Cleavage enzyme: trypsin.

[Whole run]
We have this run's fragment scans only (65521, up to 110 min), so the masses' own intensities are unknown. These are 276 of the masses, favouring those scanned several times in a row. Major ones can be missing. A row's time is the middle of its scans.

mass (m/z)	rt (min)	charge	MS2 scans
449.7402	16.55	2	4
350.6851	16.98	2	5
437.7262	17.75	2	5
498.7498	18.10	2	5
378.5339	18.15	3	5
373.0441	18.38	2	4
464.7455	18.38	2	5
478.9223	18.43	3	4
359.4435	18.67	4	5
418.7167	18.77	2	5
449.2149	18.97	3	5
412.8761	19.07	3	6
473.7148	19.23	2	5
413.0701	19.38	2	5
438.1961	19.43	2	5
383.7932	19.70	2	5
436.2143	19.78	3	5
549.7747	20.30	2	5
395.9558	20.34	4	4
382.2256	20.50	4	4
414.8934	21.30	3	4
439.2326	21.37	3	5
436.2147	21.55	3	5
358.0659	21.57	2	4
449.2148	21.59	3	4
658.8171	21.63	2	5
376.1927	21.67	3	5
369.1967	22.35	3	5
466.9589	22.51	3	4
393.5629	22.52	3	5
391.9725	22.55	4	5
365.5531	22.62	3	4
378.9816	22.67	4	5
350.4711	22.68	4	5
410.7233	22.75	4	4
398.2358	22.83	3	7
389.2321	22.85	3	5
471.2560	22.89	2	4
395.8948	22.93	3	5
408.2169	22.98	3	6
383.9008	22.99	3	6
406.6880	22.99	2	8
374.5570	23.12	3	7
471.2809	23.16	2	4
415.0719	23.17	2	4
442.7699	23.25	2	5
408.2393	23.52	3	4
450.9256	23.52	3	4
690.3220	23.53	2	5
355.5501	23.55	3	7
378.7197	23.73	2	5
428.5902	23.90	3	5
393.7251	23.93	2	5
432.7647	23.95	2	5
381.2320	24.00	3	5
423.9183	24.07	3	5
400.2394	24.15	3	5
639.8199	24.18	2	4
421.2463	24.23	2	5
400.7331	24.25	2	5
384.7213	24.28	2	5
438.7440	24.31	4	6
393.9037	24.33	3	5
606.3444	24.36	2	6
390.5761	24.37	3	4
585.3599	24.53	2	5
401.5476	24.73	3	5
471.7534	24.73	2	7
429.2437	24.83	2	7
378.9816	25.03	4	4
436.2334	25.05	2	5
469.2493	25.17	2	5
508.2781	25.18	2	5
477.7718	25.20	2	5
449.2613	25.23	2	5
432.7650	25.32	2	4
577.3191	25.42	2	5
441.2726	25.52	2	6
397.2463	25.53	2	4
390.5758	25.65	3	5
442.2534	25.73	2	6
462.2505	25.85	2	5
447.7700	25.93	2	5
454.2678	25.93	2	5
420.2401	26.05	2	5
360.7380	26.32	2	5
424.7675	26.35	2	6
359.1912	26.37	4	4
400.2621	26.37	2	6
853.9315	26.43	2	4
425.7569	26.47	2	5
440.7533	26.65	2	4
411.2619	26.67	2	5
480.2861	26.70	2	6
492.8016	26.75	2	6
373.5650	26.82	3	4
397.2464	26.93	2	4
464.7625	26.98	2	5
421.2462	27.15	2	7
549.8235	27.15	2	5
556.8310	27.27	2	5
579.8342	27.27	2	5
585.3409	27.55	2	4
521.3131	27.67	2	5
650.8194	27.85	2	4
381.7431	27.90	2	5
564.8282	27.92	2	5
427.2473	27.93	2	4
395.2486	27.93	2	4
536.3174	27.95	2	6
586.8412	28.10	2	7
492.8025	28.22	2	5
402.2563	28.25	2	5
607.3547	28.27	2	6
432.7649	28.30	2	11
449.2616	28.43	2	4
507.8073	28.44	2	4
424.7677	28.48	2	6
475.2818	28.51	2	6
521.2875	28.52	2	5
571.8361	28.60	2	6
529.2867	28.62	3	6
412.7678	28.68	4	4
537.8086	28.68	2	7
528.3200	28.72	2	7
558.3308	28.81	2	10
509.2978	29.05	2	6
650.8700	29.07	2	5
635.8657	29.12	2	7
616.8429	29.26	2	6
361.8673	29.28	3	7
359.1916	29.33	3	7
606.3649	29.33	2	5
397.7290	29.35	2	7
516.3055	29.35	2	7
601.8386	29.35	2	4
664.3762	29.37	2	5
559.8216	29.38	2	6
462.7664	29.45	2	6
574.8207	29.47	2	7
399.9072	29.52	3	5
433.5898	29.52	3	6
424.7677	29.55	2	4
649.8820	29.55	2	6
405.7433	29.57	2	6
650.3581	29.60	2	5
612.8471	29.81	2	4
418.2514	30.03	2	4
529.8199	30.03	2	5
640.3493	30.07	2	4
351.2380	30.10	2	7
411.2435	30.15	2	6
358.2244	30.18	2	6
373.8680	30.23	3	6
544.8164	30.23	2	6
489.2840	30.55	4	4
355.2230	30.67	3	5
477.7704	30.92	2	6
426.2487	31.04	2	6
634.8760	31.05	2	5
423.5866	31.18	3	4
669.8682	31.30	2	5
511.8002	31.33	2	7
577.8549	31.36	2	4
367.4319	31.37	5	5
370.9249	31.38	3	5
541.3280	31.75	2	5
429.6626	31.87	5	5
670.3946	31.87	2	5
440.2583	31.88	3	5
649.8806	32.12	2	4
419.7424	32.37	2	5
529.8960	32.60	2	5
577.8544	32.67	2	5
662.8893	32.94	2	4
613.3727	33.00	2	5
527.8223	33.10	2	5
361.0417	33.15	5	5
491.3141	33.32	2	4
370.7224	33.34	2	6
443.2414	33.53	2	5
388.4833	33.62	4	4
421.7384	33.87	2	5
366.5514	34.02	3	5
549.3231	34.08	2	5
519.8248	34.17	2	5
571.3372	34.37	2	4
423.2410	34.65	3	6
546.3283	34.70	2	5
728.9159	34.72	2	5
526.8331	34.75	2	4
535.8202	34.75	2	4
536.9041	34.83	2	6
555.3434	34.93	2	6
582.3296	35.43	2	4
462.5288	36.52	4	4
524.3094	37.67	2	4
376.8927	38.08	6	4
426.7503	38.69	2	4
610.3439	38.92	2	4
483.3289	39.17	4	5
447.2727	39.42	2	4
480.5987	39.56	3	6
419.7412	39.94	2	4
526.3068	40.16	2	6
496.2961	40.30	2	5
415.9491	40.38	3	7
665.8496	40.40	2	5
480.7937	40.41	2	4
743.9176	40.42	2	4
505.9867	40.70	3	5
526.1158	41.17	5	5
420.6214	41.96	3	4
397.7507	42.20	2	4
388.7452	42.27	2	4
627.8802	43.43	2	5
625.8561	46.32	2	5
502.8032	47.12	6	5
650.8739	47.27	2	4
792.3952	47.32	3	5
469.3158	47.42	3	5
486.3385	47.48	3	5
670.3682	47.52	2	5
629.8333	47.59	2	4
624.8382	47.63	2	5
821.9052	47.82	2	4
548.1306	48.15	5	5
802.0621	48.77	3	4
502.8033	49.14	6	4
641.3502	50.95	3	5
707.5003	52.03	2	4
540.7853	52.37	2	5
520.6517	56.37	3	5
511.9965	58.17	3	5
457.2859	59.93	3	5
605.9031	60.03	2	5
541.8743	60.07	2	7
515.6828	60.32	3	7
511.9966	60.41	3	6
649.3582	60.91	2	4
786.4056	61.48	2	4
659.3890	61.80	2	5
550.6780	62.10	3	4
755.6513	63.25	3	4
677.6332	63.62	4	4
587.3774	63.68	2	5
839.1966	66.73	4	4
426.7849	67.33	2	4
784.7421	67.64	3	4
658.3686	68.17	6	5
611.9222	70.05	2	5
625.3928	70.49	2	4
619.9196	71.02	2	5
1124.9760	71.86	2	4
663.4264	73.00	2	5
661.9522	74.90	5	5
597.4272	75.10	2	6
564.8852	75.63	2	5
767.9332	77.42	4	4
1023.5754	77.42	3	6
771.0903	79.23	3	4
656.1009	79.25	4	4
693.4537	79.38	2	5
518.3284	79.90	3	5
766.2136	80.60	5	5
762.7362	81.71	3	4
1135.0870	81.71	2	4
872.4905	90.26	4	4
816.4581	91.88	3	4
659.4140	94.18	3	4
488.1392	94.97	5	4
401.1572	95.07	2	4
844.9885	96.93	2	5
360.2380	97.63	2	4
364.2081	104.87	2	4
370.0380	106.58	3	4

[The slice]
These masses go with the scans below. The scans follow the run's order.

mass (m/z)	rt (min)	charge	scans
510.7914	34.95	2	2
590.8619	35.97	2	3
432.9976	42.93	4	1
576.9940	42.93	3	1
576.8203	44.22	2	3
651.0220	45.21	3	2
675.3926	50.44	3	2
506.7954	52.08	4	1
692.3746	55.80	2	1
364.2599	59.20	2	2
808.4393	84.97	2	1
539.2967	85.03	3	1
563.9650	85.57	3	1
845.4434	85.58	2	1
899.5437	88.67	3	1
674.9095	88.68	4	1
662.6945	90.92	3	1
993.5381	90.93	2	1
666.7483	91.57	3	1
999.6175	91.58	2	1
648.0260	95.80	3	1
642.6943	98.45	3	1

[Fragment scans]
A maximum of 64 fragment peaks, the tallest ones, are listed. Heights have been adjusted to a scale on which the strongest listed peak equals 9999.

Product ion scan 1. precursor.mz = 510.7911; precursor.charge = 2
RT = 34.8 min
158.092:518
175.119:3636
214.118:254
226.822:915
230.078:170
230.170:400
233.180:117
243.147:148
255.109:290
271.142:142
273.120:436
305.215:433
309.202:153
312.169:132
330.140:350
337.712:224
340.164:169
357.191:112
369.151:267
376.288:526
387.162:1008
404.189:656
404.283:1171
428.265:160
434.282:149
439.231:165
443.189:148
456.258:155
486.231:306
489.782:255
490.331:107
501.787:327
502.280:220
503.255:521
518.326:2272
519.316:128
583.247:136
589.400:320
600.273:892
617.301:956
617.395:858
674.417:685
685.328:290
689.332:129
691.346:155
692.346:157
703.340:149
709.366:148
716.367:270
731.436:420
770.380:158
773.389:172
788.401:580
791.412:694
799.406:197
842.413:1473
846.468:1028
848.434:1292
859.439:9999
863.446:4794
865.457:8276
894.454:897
Ranking:
  [TMTpro]-VNVGGDR, probability 0.99
Ion assignments: y1-17 = 158.09, y1 = 175.12, internal VGG = 214.12, internal GGD = 230.08, internal NVG = 271.14, y2-17 = 273.12, cleaved tag = 305.22, y3-17 = 330.14, a1 = 376.29, y4-17 = 387.16, y4 = 404.19, b1 = 404.28, y5-17 = 486.23, a2 = 490.33, precursor-18^2 = 501.79, precursor-17^2 = 502.28, y5 = 503.26, b2 = 518.33, a3 = 589.40, y6-17 = 600.27, y6 = 617.30, b3 = 617.40, b4 = 674.42, b5 = 731.44, b6 = 846.47

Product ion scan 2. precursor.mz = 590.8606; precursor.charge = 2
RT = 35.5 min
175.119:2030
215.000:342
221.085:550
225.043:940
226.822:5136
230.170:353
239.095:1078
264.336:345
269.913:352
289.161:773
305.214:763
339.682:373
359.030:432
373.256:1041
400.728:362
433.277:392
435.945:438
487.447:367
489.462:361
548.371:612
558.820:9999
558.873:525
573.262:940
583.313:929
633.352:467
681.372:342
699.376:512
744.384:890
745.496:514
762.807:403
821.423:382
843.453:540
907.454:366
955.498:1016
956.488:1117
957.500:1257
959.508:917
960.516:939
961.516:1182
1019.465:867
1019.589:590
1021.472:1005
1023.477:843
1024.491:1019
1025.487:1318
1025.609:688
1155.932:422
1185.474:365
Ranking: unassigned

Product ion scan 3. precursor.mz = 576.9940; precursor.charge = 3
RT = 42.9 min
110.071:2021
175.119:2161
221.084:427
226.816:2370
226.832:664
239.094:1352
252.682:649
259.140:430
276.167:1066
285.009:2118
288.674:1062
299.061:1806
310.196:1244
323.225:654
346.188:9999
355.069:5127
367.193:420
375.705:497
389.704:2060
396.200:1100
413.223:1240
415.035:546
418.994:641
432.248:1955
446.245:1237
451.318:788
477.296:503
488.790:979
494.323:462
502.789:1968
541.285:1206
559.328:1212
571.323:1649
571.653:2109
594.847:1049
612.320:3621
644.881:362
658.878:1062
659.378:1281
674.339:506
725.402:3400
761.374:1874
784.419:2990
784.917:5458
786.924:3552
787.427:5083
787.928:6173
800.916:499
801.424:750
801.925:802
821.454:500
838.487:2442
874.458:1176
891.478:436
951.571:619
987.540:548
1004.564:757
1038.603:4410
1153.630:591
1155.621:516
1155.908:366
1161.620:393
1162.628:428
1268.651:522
Ranking:
  [TMTpro]-RDDSILLAQHTR, probability 0.99
Ion assignments: imm(H) = 110.07, y1 = 175.12, y2-17 = 259.14, y2 = 276.17, b2^2 = 288.67, b3^2 = 346.19, b4^2 = 389.70, y3-17 = 396.20, y3 = 413.22, b5^2 = 446.25, b6^2 = 502.79, y4 = 541.29, b7^2 = 559.33, precursor-17^3 = 571.32, precursor-17^3 isotope = 571.65, b8^2 = 594.85, y5 = 612.32, b9^2 = 658.88, b9^2 isotope = 659.38, b3-17 = 674.34, y6 = 725.40, b4-17 = 761.37, y7-17 = 821.45, y7 = 838.49, b5-17 = 874.46, b5 = 891.48, y8 = 951.57, b6-17 = 987.54, b6 = 1004.56, y9 = 1038.60, y10 = 1153.63, y11 = 1268.65

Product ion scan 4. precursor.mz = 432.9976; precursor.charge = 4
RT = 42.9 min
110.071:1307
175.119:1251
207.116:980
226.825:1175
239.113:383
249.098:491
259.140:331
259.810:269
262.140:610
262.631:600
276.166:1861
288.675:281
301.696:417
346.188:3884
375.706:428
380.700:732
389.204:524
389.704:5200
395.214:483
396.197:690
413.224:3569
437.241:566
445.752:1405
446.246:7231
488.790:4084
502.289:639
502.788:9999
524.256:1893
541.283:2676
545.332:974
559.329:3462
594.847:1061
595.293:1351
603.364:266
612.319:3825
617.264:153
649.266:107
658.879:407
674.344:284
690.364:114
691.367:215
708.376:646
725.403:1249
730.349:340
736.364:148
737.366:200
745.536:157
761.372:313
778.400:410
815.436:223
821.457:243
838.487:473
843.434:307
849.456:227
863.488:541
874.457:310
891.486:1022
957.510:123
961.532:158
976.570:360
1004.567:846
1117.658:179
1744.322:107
Same neutral mass as scan 3, in a different charge state and at about the same time. Recurring here: scan 3's b9^2, y1, y2, y3, y4, y5, y6 and y7.
Ranking:
  [TMTpro]-RDDSILLAQHTR, probability 0.99
Ion assignments: imm(H) = 110.07, y1 = 175.12, y3^2 = 207.12, internal HT = 239.11, y2-17 = 259.14, y4-18^2 = 262.14, y4-17^2 = 262.63, y2 = 276.17, b2^2 = 288.68, b3^2 = 346.19, b4-18^2 = 380.70, b4^2 = 389.70, y3-18 = 395.21, y3-17 = 396.20, y3 = 413.22, b5-18^2 = 437.24, b5^2 = 446.25, b6^2 = 502.79, y4-17 = 524.26, y4 = 541.28, b7^2 = 559.33, b8^2 = 594.85, y5-17 = 595.29, y5 = 612.32, b9^2 = 658.88, b3-17 = 674.34, b3 = 691.37, y6-17 = 708.38, y6 = 725.40, b4-17 = 761.37, b4 = 778.40, y7-17 = 821.46, y7 = 838.49, a5 = 863.49, b5-17 = 874.46, b5 = 891.49, a6 = 976.57, b6 = 1004.57, b7 = 1117.66

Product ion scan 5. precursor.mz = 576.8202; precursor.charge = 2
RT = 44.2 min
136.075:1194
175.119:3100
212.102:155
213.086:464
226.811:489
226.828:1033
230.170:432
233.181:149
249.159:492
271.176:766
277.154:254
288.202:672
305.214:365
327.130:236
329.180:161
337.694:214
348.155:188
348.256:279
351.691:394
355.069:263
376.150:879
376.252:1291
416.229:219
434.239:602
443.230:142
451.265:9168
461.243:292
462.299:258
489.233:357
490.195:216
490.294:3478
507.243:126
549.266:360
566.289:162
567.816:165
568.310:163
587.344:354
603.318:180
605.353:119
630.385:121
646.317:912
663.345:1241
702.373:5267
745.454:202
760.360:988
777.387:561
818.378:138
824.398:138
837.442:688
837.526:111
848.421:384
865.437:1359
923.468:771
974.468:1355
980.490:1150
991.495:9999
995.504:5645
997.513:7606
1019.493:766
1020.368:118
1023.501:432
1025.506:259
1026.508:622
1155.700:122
Ranking:
  [TMTpro]-ANPDYLR, probability 0.99
Ion assignments: imm(Y) = 136.08, y1 = 175.12, internal NP = 212.10, internal PD = 213.09, internal YL-28 = 249.16, y2-17 = 271.18, internal YL = 277.15, y2 = 288.20, cleaved tag = 305.21, internal NPD = 327.13, a1 = 348.26, internal PDY = 376.15, b1 = 376.25, y3-17 = 434.24, y3 = 451.27, a2 = 462.30, internal PDYL = 489.23, internal NPDY = 490.20, b2 = 490.29, y4-17 = 549.27, y4 = 566.29, precursor-18^2 = 567.82, precursor-17^2 = 568.31, b3 = 587.34, y5-17 = 646.32, y5 = 663.35, b4 = 702.37, y6-17 = 760.36, y6 = 777.39, a5 = 837.44, b5 = 865.44

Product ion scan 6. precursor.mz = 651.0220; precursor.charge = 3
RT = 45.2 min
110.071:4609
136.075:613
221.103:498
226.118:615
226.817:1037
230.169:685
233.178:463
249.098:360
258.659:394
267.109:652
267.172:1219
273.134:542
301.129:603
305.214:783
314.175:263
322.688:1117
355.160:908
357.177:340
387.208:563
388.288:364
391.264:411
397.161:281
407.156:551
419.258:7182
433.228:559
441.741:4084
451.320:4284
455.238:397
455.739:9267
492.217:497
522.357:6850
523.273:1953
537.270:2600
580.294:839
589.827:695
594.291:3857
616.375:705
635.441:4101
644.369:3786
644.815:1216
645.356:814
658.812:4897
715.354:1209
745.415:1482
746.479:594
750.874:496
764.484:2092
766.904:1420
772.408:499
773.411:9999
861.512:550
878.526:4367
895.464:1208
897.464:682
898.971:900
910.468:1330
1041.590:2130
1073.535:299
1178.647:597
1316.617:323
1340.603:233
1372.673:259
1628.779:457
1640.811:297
Ranking:
  [TMTpro]-NPQEHYNELAK[TMTpro], probability 0.99
Ion assignments: imm(H) = 110.07, imm(Y) = 136.08, internal PQ = 226.12, internal EH-18 = 249.10, internal EH = 267.11, internal HY-28 = 273.13, internal HY = 301.13, cleaved tag = 305.21, internal PQE = 355.16, internal NEL = 357.18, a1 = 391.26, internal YNE = 407.16, b1 = 419.26, y1 = 451.32, b5^2 = 455.74, internal PQEH = 492.22, y2 = 522.36, b6^2 = 537.27, y7^2 = 589.83, b7^2 = 594.29, a3 = 616.38, y3 = 635.44, b3 = 644.37, b8^2 = 658.81, b9^2 = 715.35, a4 = 745.42, y4-18 = 746.48, b10^2 = 750.87, y4 = 764.48, y10^2 = 766.90, b4 = 773.41, y5 = 878.53, b5 = 910.47, y6 = 1041.59, b6 = 1073.54, y7 = 1178.65, b8 = 1316.62

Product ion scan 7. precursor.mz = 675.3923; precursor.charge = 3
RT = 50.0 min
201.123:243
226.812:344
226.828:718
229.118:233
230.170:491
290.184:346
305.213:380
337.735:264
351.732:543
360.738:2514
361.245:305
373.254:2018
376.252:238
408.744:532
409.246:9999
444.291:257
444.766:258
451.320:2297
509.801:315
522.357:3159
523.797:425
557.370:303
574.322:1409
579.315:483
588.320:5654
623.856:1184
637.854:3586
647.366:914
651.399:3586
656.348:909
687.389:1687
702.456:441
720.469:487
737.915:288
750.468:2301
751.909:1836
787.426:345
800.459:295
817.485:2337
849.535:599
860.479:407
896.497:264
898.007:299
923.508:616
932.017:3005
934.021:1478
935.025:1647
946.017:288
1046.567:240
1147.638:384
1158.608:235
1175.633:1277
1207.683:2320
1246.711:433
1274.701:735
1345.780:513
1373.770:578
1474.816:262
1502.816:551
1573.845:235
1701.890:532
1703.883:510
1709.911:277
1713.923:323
Ranking:
  [TMTpro]-RIQN[Deamidated]AGTEVVEAK[TMTpro], probability 0.99
Ion assignments: internal EV-28 = 201.12, internal EV = 229.12, cleaved tag = 305.21, b3^2 = 351.73, b4^2 = 409.25, b5^2 = 444.77, y1 = 451.32, y2 = 522.36, b7^2 = 523.80, b2-17 = 557.37, b8-18^2 = 579.32, b8^2 = 588.32, b9^2 = 637.85, y3 = 651.40, b10^2 = 687.39, b3 = 702.46, y4 = 750.47, b11^2 = 751.91, b12^2 = 787.43, b4-17 = 800.46, b4 = 817.49, y5 = 849.54, a8 = 1147.64, b8-17 = 1158.61, b8 = 1175.63, y9 = 1207.68, a9 = 1246.71, b9 = 1274.70, a10 = 1345.78, b10 = 1373.77, a11 = 1474.82, b11 = 1502.82, b12 = 1573.85

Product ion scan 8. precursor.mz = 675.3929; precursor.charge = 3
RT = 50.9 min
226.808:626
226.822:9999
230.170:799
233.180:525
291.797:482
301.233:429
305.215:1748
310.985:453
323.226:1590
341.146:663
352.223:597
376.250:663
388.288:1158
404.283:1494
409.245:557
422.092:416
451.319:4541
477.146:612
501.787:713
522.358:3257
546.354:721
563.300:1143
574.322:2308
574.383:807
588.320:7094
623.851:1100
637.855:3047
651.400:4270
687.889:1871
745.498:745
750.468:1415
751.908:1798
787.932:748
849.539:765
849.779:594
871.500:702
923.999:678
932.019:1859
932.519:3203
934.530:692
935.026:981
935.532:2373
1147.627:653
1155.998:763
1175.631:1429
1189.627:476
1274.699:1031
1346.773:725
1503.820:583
Same precursor as scan 7. A modification may sit on another residue here, which would move the fragments between the two sites. Shared peaks include scan 7's b9, b9^2, b11^2, y1, y2, y3, y4 and y5.
Ranking:
  [TMTpro]-RIQ[Deamidated]NAGTEVVEAK[TMTpro], probability 0.80
  [TMTpro]-RIQN[Deamidated]AGTEVVEAK[TMTpro], probability 0.15
The doubt is over which residue is modified.
Ion assignments (best match): cleaved tag = 305.22, b3^2 = 352.22, b4^2 = 409.25, y1 = 451.32, y2 = 522.36, b8^2 = 588.32, b9^2 = 637.86, y3 = 651.40, y4 = 750.47, b11^2 = 751.91, y5 = 849.54, b5-17 = 871.50, b8 = 1175.63, b9 = 1274.70

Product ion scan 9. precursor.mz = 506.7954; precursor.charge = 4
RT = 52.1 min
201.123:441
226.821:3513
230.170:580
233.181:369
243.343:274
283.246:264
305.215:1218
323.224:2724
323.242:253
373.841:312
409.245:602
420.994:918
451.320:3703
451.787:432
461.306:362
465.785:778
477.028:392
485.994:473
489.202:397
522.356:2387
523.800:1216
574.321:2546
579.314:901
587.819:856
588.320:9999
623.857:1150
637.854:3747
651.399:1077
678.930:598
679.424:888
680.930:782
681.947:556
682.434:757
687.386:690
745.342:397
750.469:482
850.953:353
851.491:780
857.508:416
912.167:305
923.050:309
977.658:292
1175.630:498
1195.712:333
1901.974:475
Same neutral mass as scan 7, in a different charge state, but 2 min later. Recurring here: scan 7's b8, b8^2, b9^2, b10^2, y1, y2, y3 and y4.
Ranking:
  [TMTpro]-RIQN[Deamidated]AGTEVVEAK[TMTpro], probability 0.75
  [TMTpro]-RIQ[Deamidated]NAGTEVVEAK[TMTpro], probability 0.25
The doubt is over which residue is modified.
Ion assignments (best match): cleaved tag = 305.22, b4^2 = 409.25, y1 = 451.32, y2 = 522.36, b7^2 = 523.80, b8-18^2 = 579.31, b8^2 = 588.32, b9^2 = 637.85, y3 = 651.40, b10^2 = 687.39, y4 = 750.47, b8 = 1175.63

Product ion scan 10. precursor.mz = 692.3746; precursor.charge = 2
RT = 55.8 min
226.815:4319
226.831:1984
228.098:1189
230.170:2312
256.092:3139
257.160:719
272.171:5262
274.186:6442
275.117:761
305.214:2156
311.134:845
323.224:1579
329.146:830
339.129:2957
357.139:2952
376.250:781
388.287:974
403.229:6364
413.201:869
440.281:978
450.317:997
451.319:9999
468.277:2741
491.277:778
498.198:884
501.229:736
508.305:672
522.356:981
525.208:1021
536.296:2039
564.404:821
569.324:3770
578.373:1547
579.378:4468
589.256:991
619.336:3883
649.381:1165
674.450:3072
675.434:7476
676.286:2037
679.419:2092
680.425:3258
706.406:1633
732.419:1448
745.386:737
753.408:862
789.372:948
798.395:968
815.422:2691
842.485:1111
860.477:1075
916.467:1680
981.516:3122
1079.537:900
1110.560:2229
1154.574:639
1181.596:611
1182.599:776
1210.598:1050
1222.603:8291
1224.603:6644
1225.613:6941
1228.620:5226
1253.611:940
Ranking:
  [TMTpro]-YTPSLDEVR, probability 0.98
Ion assignments: y2-17 = 257.16, y2 = 274.19, cleaved tag = 305.21, y3 = 403.23, internal PSLD = 413.20, a1 = 440.28, b1 = 468.28, y4-17 = 501.23, b2 = 569.32, b4 = 753.41, y7-17 = 798.40, y7 = 815.42, y8 = 916.47, b6 = 981.52, b7 = 1110.56

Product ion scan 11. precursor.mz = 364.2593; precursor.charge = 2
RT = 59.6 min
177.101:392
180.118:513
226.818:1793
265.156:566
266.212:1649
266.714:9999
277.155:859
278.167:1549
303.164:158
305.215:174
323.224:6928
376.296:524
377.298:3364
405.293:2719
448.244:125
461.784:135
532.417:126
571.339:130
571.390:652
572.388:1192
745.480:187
Ranking: unknown

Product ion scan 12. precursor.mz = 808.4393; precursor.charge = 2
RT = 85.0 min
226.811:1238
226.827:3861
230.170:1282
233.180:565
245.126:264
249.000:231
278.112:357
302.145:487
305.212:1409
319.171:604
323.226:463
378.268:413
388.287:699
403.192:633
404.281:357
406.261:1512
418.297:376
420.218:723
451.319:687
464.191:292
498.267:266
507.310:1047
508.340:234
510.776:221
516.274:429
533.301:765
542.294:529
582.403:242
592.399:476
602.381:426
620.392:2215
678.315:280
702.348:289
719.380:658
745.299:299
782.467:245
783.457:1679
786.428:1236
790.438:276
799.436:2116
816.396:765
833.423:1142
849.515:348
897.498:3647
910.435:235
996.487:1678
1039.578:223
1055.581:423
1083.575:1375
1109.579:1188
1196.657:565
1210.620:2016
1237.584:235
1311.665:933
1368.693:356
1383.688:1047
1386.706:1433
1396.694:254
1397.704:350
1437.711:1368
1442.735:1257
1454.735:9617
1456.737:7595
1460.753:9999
Ranking:
  [TMTpro]-TTLYNWLTGSR, probability 0.99
Ion assignments: y2-17 = 245.13, y3-17 = 302.15, cleaved tag = 305.21, y3 = 319.17, a1 = 378.27, y4-17 = 403.19, b1 = 406.26, y4 = 420.22, internal YNW = 464.19, b2 = 507.31, y5-17 = 516.27, y5 = 533.30, a3 = 592.40, b3-18 = 602.38, b3 = 620.39, y6-17 = 702.35, y6 = 719.38, b4 = 783.46, precursor-18^2 = 799.44, y7-17 = 816.40, y7 = 833.42, b5 = 897.50, y8 = 996.49, a6 = 1055.58, b6 = 1083.58, y9 = 1109.58, b7 = 1196.66, y10 = 1210.62

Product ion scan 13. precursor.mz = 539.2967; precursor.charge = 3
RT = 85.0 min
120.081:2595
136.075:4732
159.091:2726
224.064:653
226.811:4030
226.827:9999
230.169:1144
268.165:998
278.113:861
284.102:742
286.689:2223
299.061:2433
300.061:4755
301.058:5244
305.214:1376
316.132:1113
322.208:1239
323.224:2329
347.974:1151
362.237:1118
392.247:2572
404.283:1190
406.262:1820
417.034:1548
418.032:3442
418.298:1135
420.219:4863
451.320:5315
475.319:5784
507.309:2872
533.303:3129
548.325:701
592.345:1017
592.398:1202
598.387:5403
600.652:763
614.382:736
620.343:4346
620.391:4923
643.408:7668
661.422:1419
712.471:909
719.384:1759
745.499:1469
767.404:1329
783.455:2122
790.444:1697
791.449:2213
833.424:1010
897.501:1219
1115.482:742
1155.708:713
The same neutral mass as scan 12, in a different charge state and at about the same time. Recurring here: that scan's b2, b3, b4, b5, y4, y5, y6 and y7.
Ranking:
  [TMTpro]-TTLYNWLTGSR, probability 0.99
Ion assignments: imm(Y) = 136.08, imm(W) = 159.09, cleaved tag = 305.21, b1 = 406.26, y4 = 420.22, b2 = 507.31, y5 = 533.30, a3 = 592.40, b3 = 620.39, y6 = 719.38, b4 = 783.46, y7 = 833.42, b5 = 897.50

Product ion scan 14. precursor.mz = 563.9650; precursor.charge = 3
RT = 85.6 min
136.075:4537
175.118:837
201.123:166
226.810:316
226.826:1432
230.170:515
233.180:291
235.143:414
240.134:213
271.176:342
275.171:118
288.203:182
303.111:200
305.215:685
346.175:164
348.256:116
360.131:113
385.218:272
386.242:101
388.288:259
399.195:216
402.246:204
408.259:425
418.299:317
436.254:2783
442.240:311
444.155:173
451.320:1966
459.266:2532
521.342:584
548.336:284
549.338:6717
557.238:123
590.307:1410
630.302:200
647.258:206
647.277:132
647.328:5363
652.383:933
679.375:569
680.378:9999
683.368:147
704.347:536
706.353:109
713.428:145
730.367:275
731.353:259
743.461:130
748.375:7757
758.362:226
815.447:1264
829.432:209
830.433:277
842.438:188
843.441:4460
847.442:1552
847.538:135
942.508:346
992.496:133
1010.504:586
Ranking:
  [TMTpro]-MLMYVTGMGNIR, probability 0.99
Ion assignments: imm(Y) = 136.08, y1 = 175.12, internal VT = 201.12, y2-17 = 271.18, y2 = 288.20, internal MGN = 303.11, cleaved tag = 305.22, internal GMGN = 360.13, y3-17 = 385.22, y3 = 402.25, a1 = 408.26, b1 = 436.25, y4-17 = 442.24, y4 = 459.27, a2 = 521.34, b2 = 549.34, y5 = 590.31, y6-17 = 630.30, y6 = 647.33, a3 = 652.38, b3 = 680.38, y7-18 = 730.37, y7-17 = 731.35, y7 = 748.38, a4 = 815.45, y8-18 = 829.43, b4 = 843.44, y8 = 847.44, b5 = 942.51, y9-18 = 992.50, y9 = 1010.50

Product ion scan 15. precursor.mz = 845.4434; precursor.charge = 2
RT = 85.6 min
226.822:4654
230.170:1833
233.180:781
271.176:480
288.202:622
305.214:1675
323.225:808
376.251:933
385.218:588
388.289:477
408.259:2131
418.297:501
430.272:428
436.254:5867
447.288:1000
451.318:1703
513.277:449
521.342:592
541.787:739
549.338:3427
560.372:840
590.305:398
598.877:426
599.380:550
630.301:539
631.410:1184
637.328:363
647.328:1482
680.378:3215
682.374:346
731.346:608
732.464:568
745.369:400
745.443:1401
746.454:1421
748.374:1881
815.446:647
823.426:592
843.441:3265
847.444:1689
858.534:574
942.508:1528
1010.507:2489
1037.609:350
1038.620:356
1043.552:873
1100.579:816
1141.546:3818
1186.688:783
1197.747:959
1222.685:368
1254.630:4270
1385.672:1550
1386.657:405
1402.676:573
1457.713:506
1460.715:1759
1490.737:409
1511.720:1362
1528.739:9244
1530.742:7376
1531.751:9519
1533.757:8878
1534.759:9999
The same neutral mass as scan 14, in a different charge state and at about the same time. Recurring here: that scan's b4, b5, y2, y5, y6, y7, y8 and y9.
Ranking:
  [TMTpro]-MLMYVTGMGNIR, probability 0.99
Ion assignments: y2-17 = 271.18, y2 = 288.20, cleaved tag = 305.21, y3-17 = 385.22, a1 = 408.26, b1 = 436.25, a2 = 521.34, b2 = 549.34, y5 = 590.31, y6-17 = 630.30, y6 = 647.33, b3 = 680.38, y7-17 = 731.35, y7 = 748.37, a4 = 815.45, b4 = 843.44, y8 = 847.44, b5 = 942.51, y9 = 1010.51, b6 = 1043.55, b7 = 1100.58, y10 = 1141.55, y11 = 1254.63, b10 = 1402.68

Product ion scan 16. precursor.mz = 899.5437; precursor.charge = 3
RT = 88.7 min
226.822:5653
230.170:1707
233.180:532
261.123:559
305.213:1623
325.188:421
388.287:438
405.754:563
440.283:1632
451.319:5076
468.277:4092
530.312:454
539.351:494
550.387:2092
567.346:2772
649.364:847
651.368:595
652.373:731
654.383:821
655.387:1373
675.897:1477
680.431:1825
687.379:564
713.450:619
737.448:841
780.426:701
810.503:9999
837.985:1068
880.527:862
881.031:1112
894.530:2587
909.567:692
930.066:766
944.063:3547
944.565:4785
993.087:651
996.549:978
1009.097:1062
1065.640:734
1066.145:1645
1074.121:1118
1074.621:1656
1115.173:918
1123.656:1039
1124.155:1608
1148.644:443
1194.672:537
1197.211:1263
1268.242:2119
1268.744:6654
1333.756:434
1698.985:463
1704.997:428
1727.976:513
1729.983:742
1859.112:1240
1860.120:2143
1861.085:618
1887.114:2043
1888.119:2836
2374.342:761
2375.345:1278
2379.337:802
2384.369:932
Ranking:
  [TMTpro]-YVLGMQVVRPLNLVPYVK[TMTpro], probability 0.99
Ion assignments: internal PY = 261.12, cleaved tag = 305.21, internal PLN = 325.19, y4^2 = 405.75, a1 = 440.28, y1 = 451.32, b1 = 468.28, a2 = 539.35, y2 = 550.39, b2 = 567.35, b9^2 = 675.90, b3 = 680.43, y3 = 713.45, b4 = 737.45, y4 = 810.50, b12^2 = 837.99, b13^2 = 894.53, y5 = 909.57, b14^2 = 944.06, b14^2 isotope = 944.57, b6 = 996.55, y15^2 = 1009.10, y16^2 = 1065.64, y16^2 isotope = 1066.15, b16^2 = 1074.12, b16^2 isotope = 1074.62, y17^2 = 1115.17, b17^2 = 1123.66, b17^2 isotope = 1124.16, b9-17 = 1333.76, a14 = 1859.11, a14 isotope = 1860.12, b14 = 1887.11, b14 isotope = 1888.12

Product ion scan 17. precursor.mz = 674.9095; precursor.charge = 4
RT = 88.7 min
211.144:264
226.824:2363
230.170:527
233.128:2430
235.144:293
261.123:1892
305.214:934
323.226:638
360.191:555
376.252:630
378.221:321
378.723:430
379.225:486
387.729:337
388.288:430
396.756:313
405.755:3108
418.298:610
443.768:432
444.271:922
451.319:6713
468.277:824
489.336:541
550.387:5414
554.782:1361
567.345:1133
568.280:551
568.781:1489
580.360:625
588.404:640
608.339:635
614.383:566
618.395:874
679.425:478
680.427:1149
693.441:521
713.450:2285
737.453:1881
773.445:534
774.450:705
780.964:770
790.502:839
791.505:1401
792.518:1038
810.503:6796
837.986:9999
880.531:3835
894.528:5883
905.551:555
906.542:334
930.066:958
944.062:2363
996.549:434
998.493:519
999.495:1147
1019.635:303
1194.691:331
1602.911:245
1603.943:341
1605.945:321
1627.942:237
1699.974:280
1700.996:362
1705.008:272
The same neutral mass as scan 16, in a different charge state and at about the same time. The peaks in common include scan 16's b12^2, b13^2, b14^2, y1, y2, y3, y4 and y4^2.
Ranking:
  [TMTpro]-YVLGMQVVRPLNLVPYVK[TMTpro], probability 0.99
Ion assignments: internal PL = 211.14, internal PY-28 = 233.13, internal PY = 261.12, cleaved tag = 305.21, internal VPY = 360.19, y4^2 = 405.76, y1 = 451.32, b1 = 468.28, y2 = 550.39, b2 = 567.35, b3 = 680.43, y3 = 713.45, b4 = 737.45, b11^2 = 780.96, y4 = 810.50, b12^2 = 837.99, b13^2 = 894.53, b14^2 = 944.06, b6 = 996.55, b8 = 1194.69

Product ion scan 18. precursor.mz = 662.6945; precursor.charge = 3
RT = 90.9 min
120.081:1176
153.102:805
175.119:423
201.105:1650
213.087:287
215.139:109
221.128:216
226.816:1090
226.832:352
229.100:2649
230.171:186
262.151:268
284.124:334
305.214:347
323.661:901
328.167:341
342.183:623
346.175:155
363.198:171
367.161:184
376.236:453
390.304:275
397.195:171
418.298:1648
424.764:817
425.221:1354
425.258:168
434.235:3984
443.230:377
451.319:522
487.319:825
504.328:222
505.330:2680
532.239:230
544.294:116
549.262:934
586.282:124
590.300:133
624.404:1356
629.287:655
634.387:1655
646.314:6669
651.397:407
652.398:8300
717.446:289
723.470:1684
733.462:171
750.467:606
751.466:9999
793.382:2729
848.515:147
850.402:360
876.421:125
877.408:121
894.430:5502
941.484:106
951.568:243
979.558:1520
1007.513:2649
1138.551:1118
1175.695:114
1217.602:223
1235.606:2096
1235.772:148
Ranking:
  [TMTpro]-LSFVPMITFPDATSR, probability 0.99
Ion assignments: imm(F) = 120.08, y1 = 175.12, internal PM-28 = 201.11, internal PD = 213.09, internal IT = 215.14, internal PM = 229.10, y2 = 262.15, internal PDA = 284.12, cleaved tag = 305.21, y6^2 = 323.66, internal VPM = 328.17, internal PMI = 342.18, y3-17 = 346.18, y3 = 363.20, a1 = 390.30, y7^2 = 397.20, b1 = 418.30, y4 = 434.24, internal PMIT = 443.23, b2-18 = 487.32, b2 = 505.33, y5-17 = 532.24, y5 = 549.26, internal PMITF = 590.30, a3 = 624.40, y6-17 = 629.29, b3-18 = 634.39, y6 = 646.31, b3 = 652.40, a4 = 723.47, b4-18 = 733.46, b4 = 751.47, y7 = 793.38, b5 = 848.52, y8-18 = 876.42, y8-17 = 877.41, y8 = 894.43, a6 = 951.57, b6 = 979.56, y9 = 1007.51, y10 = 1138.55, y11-18 = 1217.60, y11 = 1235.61

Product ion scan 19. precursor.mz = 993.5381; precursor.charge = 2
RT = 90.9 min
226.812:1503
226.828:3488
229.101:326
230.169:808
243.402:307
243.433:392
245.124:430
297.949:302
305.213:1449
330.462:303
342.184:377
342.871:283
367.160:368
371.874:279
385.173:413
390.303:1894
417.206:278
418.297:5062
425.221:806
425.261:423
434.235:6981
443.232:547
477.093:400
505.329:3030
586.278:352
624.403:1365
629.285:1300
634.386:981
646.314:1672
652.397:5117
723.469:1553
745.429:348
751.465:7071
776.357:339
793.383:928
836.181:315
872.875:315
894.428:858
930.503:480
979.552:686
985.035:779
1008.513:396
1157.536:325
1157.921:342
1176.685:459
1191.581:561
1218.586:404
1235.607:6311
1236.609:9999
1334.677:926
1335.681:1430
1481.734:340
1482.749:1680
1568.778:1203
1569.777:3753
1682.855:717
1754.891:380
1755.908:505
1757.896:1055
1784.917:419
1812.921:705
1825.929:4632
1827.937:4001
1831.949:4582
Same neutral mass as scan 18, at another charge and at about the same time. Shared peaks include that scan's b3, b4, b6, y4, y6, y7, y8 and y11.
Ranking:
  [TMTpro]-LSFVPMITFPDATSR, probability 0.99
Ion assignments: internal PM = 229.10, y2-17 = 245.12, cleaved tag = 305.21, internal PMI = 342.18, internal PDAT = 385.17, a1 = 390.30, y4-17 = 417.21, b1 = 418.30, y4 = 434.24, internal PMIT = 443.23, b2 = 505.33, a3 = 624.40, y6-17 = 629.29, b3-18 = 634.39, y6 = 646.31, b3 = 652.40, a4 = 723.47, b4 = 751.47, y7-17 = 776.36, y7 = 793.38, y8 = 894.43, b6 = 979.55, y11-17 = 1218.59, y11 = 1235.61, y12 = 1334.68, y12 isotope = 1335.68, y13 = 1481.73, y14 = 1568.78

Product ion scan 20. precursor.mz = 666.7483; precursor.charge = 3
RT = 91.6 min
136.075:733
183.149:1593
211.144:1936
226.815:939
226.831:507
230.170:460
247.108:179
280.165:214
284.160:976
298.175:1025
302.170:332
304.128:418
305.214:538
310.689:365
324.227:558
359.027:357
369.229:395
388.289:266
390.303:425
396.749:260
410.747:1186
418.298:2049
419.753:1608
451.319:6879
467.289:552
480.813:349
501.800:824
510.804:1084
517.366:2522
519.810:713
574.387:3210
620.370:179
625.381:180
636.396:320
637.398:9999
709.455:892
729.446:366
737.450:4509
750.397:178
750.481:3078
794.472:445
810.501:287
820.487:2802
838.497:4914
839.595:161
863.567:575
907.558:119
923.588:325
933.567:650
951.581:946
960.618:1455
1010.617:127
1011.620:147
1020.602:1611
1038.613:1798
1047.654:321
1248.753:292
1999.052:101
Ranking:
  [TMTpro]-LVGYTISPLLWK[TMTpro], probability 0.99
Ion assignments: imm(Y) = 136.08, internal PL-28 = 183.15, internal PL = 211.14, internal ISP-18 = 280.17, internal TIS-18 = 284.16, internal ISP = 298.18, internal TIS = 302.17, cleaved tag = 305.21, y2-17^2 = 310.69, internal PLL = 324.23, a1 = 390.30, b1 = 418.30, y1 = 451.32, y5^2 = 480.81, b2 = 517.37, b3 = 574.39, y2-17 = 620.37, y2 = 637.40, a4 = 709.46, b4 = 737.45, y3 = 750.48, a5 = 810.50, b5-18 = 820.49, b5 = 838.50, y4 = 863.57, a6 = 923.59, b6-18 = 933.57, b6 = 951.58, y5 = 960.62, a7 = 1010.62, a7 isotope = 1011.62, b7-18 = 1020.60, b7 = 1038.61, y6 = 1047.65, b9 = 1248.75

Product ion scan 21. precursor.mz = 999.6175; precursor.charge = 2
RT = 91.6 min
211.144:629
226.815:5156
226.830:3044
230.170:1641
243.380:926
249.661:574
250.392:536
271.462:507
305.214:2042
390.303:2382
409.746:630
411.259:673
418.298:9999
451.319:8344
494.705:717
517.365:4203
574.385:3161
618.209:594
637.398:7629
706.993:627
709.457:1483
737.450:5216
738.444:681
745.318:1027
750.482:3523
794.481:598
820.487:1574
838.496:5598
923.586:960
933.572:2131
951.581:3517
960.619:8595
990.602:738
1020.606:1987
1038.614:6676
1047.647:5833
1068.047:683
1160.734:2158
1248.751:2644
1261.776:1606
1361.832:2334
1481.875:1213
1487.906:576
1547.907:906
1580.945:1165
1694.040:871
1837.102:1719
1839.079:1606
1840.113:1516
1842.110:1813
The same neutral mass as scan 20, at another charge and at about the same time. The peaks in common include that scan's b6, b7, b9, y1, y2, y3, y5 and y6.
Ranking:
  [TMTpro]-LVGYTISPLLWK[TMTpro], probability 0.99
Ion assignments: internal PL = 211.14, cleaved tag = 305.21, a1 = 390.30, internal ISPL = 411.26, b1 = 418.30, y1 = 451.32, b2 = 517.37, b3 = 574.39, y2 = 637.40, a4 = 709.46, b4 = 737.45, y3 = 750.48, b5-18 = 820.49, b5 = 838.50, a6 = 923.59, b6-18 = 933.57, b6 = 951.58, y5 = 960.62, precursor-18^2 = 990.60, b7-18 = 1020.61, b7 = 1038.61, y6 = 1047.65, y7 = 1160.73, b9 = 1248.75, y8 = 1261.78, b10 = 1361.83, y10 = 1481.88, b11 = 1547.91, y11 = 1580.95

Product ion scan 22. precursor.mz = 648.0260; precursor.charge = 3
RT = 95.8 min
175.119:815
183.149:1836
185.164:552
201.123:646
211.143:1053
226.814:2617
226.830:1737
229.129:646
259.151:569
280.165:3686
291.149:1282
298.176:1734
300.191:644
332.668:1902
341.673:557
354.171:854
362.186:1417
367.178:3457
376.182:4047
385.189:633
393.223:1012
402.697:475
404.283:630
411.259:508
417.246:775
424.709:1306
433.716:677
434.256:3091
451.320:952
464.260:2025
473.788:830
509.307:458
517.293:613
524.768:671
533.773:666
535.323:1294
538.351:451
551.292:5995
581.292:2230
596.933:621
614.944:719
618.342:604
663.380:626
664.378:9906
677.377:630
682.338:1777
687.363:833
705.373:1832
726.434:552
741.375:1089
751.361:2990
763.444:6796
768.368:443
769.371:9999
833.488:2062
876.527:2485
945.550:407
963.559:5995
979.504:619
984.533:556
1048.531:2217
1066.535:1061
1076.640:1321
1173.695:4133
Ranking:
  [TMTpro]-EM[Oxidation]TSPLSLVISAFAR, probability 0.99
Ion assignments: y1 = 175.12, internal PL-28 = 183.15, internal LS = 201.12, internal PL = 211.14, y2-17 = 229.13, internal SPL-18 = 280.17, internal SPL = 298.18, internal SLV = 300.19, y3 = 393.22, internal PLSL = 411.26, b1 = 434.26, y4 = 464.26, b2-64 = 517.29, y5 = 551.29, b2 = 581.29, b3-64 = 618.34, y6 = 664.38, b3 = 682.34, b4-64 = 705.37, a4 = 741.38, b4-18 = 751.36, y7 = 763.44, b4 = 769.37, y8 = 876.53, y9-18 = 945.55, y9 = 963.56, b6 = 979.50, b7-18 = 1048.53, b7 = 1066.54, y10 = 1076.64, y11 = 1173.70

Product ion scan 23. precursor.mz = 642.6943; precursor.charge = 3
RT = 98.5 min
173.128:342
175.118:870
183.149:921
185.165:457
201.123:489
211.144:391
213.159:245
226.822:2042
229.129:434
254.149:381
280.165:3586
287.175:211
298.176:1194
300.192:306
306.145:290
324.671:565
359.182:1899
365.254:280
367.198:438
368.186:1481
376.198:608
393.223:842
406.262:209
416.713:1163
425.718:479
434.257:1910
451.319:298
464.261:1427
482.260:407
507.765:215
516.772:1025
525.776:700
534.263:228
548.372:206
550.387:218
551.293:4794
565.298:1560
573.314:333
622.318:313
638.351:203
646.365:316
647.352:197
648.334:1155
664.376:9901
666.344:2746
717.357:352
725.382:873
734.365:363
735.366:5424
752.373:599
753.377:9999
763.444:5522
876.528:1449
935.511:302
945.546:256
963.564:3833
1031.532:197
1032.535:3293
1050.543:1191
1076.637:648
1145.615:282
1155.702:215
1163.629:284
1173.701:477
Compared with scan 22, the neutral mass is about 16.00 Da lighter. Recurring here: scan 22's y4, y5, y6, y7, y8, y9, y10 and y11. Moved by the same mass: that scan's b2 to 565.30, b3 to 666.34, b4 to 753.38, b7 to 1050.54.
Ranking:
  [TMTpro]-EMTSPLSLVISAFAR, probability 0.99
Ion assignments: internal LS-28 = 173.13, y1 = 175.12, internal PL-28 = 183.15, internal LV-28 = 185.17, internal LS = 201.12, internal PL = 211.14, internal LV = 213.16, y2-17 = 229.13, internal SPL-18 = 280.17, internal SPL = 298.18, internal SLV = 300.19, internal SAF = 306.15, y3-17 = 376.20, y3 = 393.22, a1 = 406.26, b1 = 434.26, y4 = 464.26, y5-17 = 534.26, y5 = 551.29, b2 = 565.30, a3 = 638.35, y6-18 = 646.37, y6-17 = 647.35, b3-18 = 648.33, y6 = 664.38, b3 = 666.34, a4 = 725.38, b4-18 = 735.37, b4 = 753.38, y7 = 763.44, y8 = 876.53, y9-18 = 945.55, y9 = 963.56, b7-18 = 1032.54, b7 = 1050.54, y10 = 1076.64, b8-18 = 1145.62, b8 = 1163.63, y11 = 1173.70

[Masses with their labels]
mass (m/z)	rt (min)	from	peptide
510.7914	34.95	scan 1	[TMTpro]-VNVGGDR
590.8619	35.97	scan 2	unknown
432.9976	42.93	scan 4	[TMTpro]-RDDSILLAQHTR
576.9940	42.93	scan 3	[TMTpro]-RDDSILLAQHTR
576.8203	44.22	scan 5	[TMTpro]-ANPDYLR
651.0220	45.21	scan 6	[TMTpro]-NPQEHYNELAK[TMTpro]
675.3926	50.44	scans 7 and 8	[TMTpro]-RIQN[Deamidated]AGTEVVEAK[TMTpro]
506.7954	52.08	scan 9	[TMTpro]-RIQN[Deamidated]AGTEVVEAK[TMTpro] (site uncertain)
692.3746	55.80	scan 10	[TMTpro]-YTPSLDEVR
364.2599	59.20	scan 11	unknown
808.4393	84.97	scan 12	[TMTpro]-TTLYNWLTGSR
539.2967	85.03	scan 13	[TMTpro]-TTLYNWLTGSR
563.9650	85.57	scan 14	[TMTpro]-MLMYVTGMGNIR
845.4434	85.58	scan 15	[TMTpro]-MLMYVTGMGNIR
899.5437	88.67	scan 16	[TMTpro]-YVLGMQVVRPLNLVPYVK[TMTpro]
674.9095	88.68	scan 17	[TMTpro]-YVLGMQVVRPLNLVPYVK[TMTpro]
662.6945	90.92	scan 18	[TMTpro]-LSFVPMITFPDATSR
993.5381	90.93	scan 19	[TMTpro]-LSFVPMITFPDATSR
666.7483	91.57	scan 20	[TMTpro]-LVGYTISPLLWK[TMTpro]
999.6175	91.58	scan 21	[TMTpro]-LVGYTISPLLWK[TMTpro]
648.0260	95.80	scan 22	[TMTpro]-EM[Oxidation]TSPLSLVISAFAR
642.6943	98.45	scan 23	[TMTpro]-EMTSPLSLVISAFAR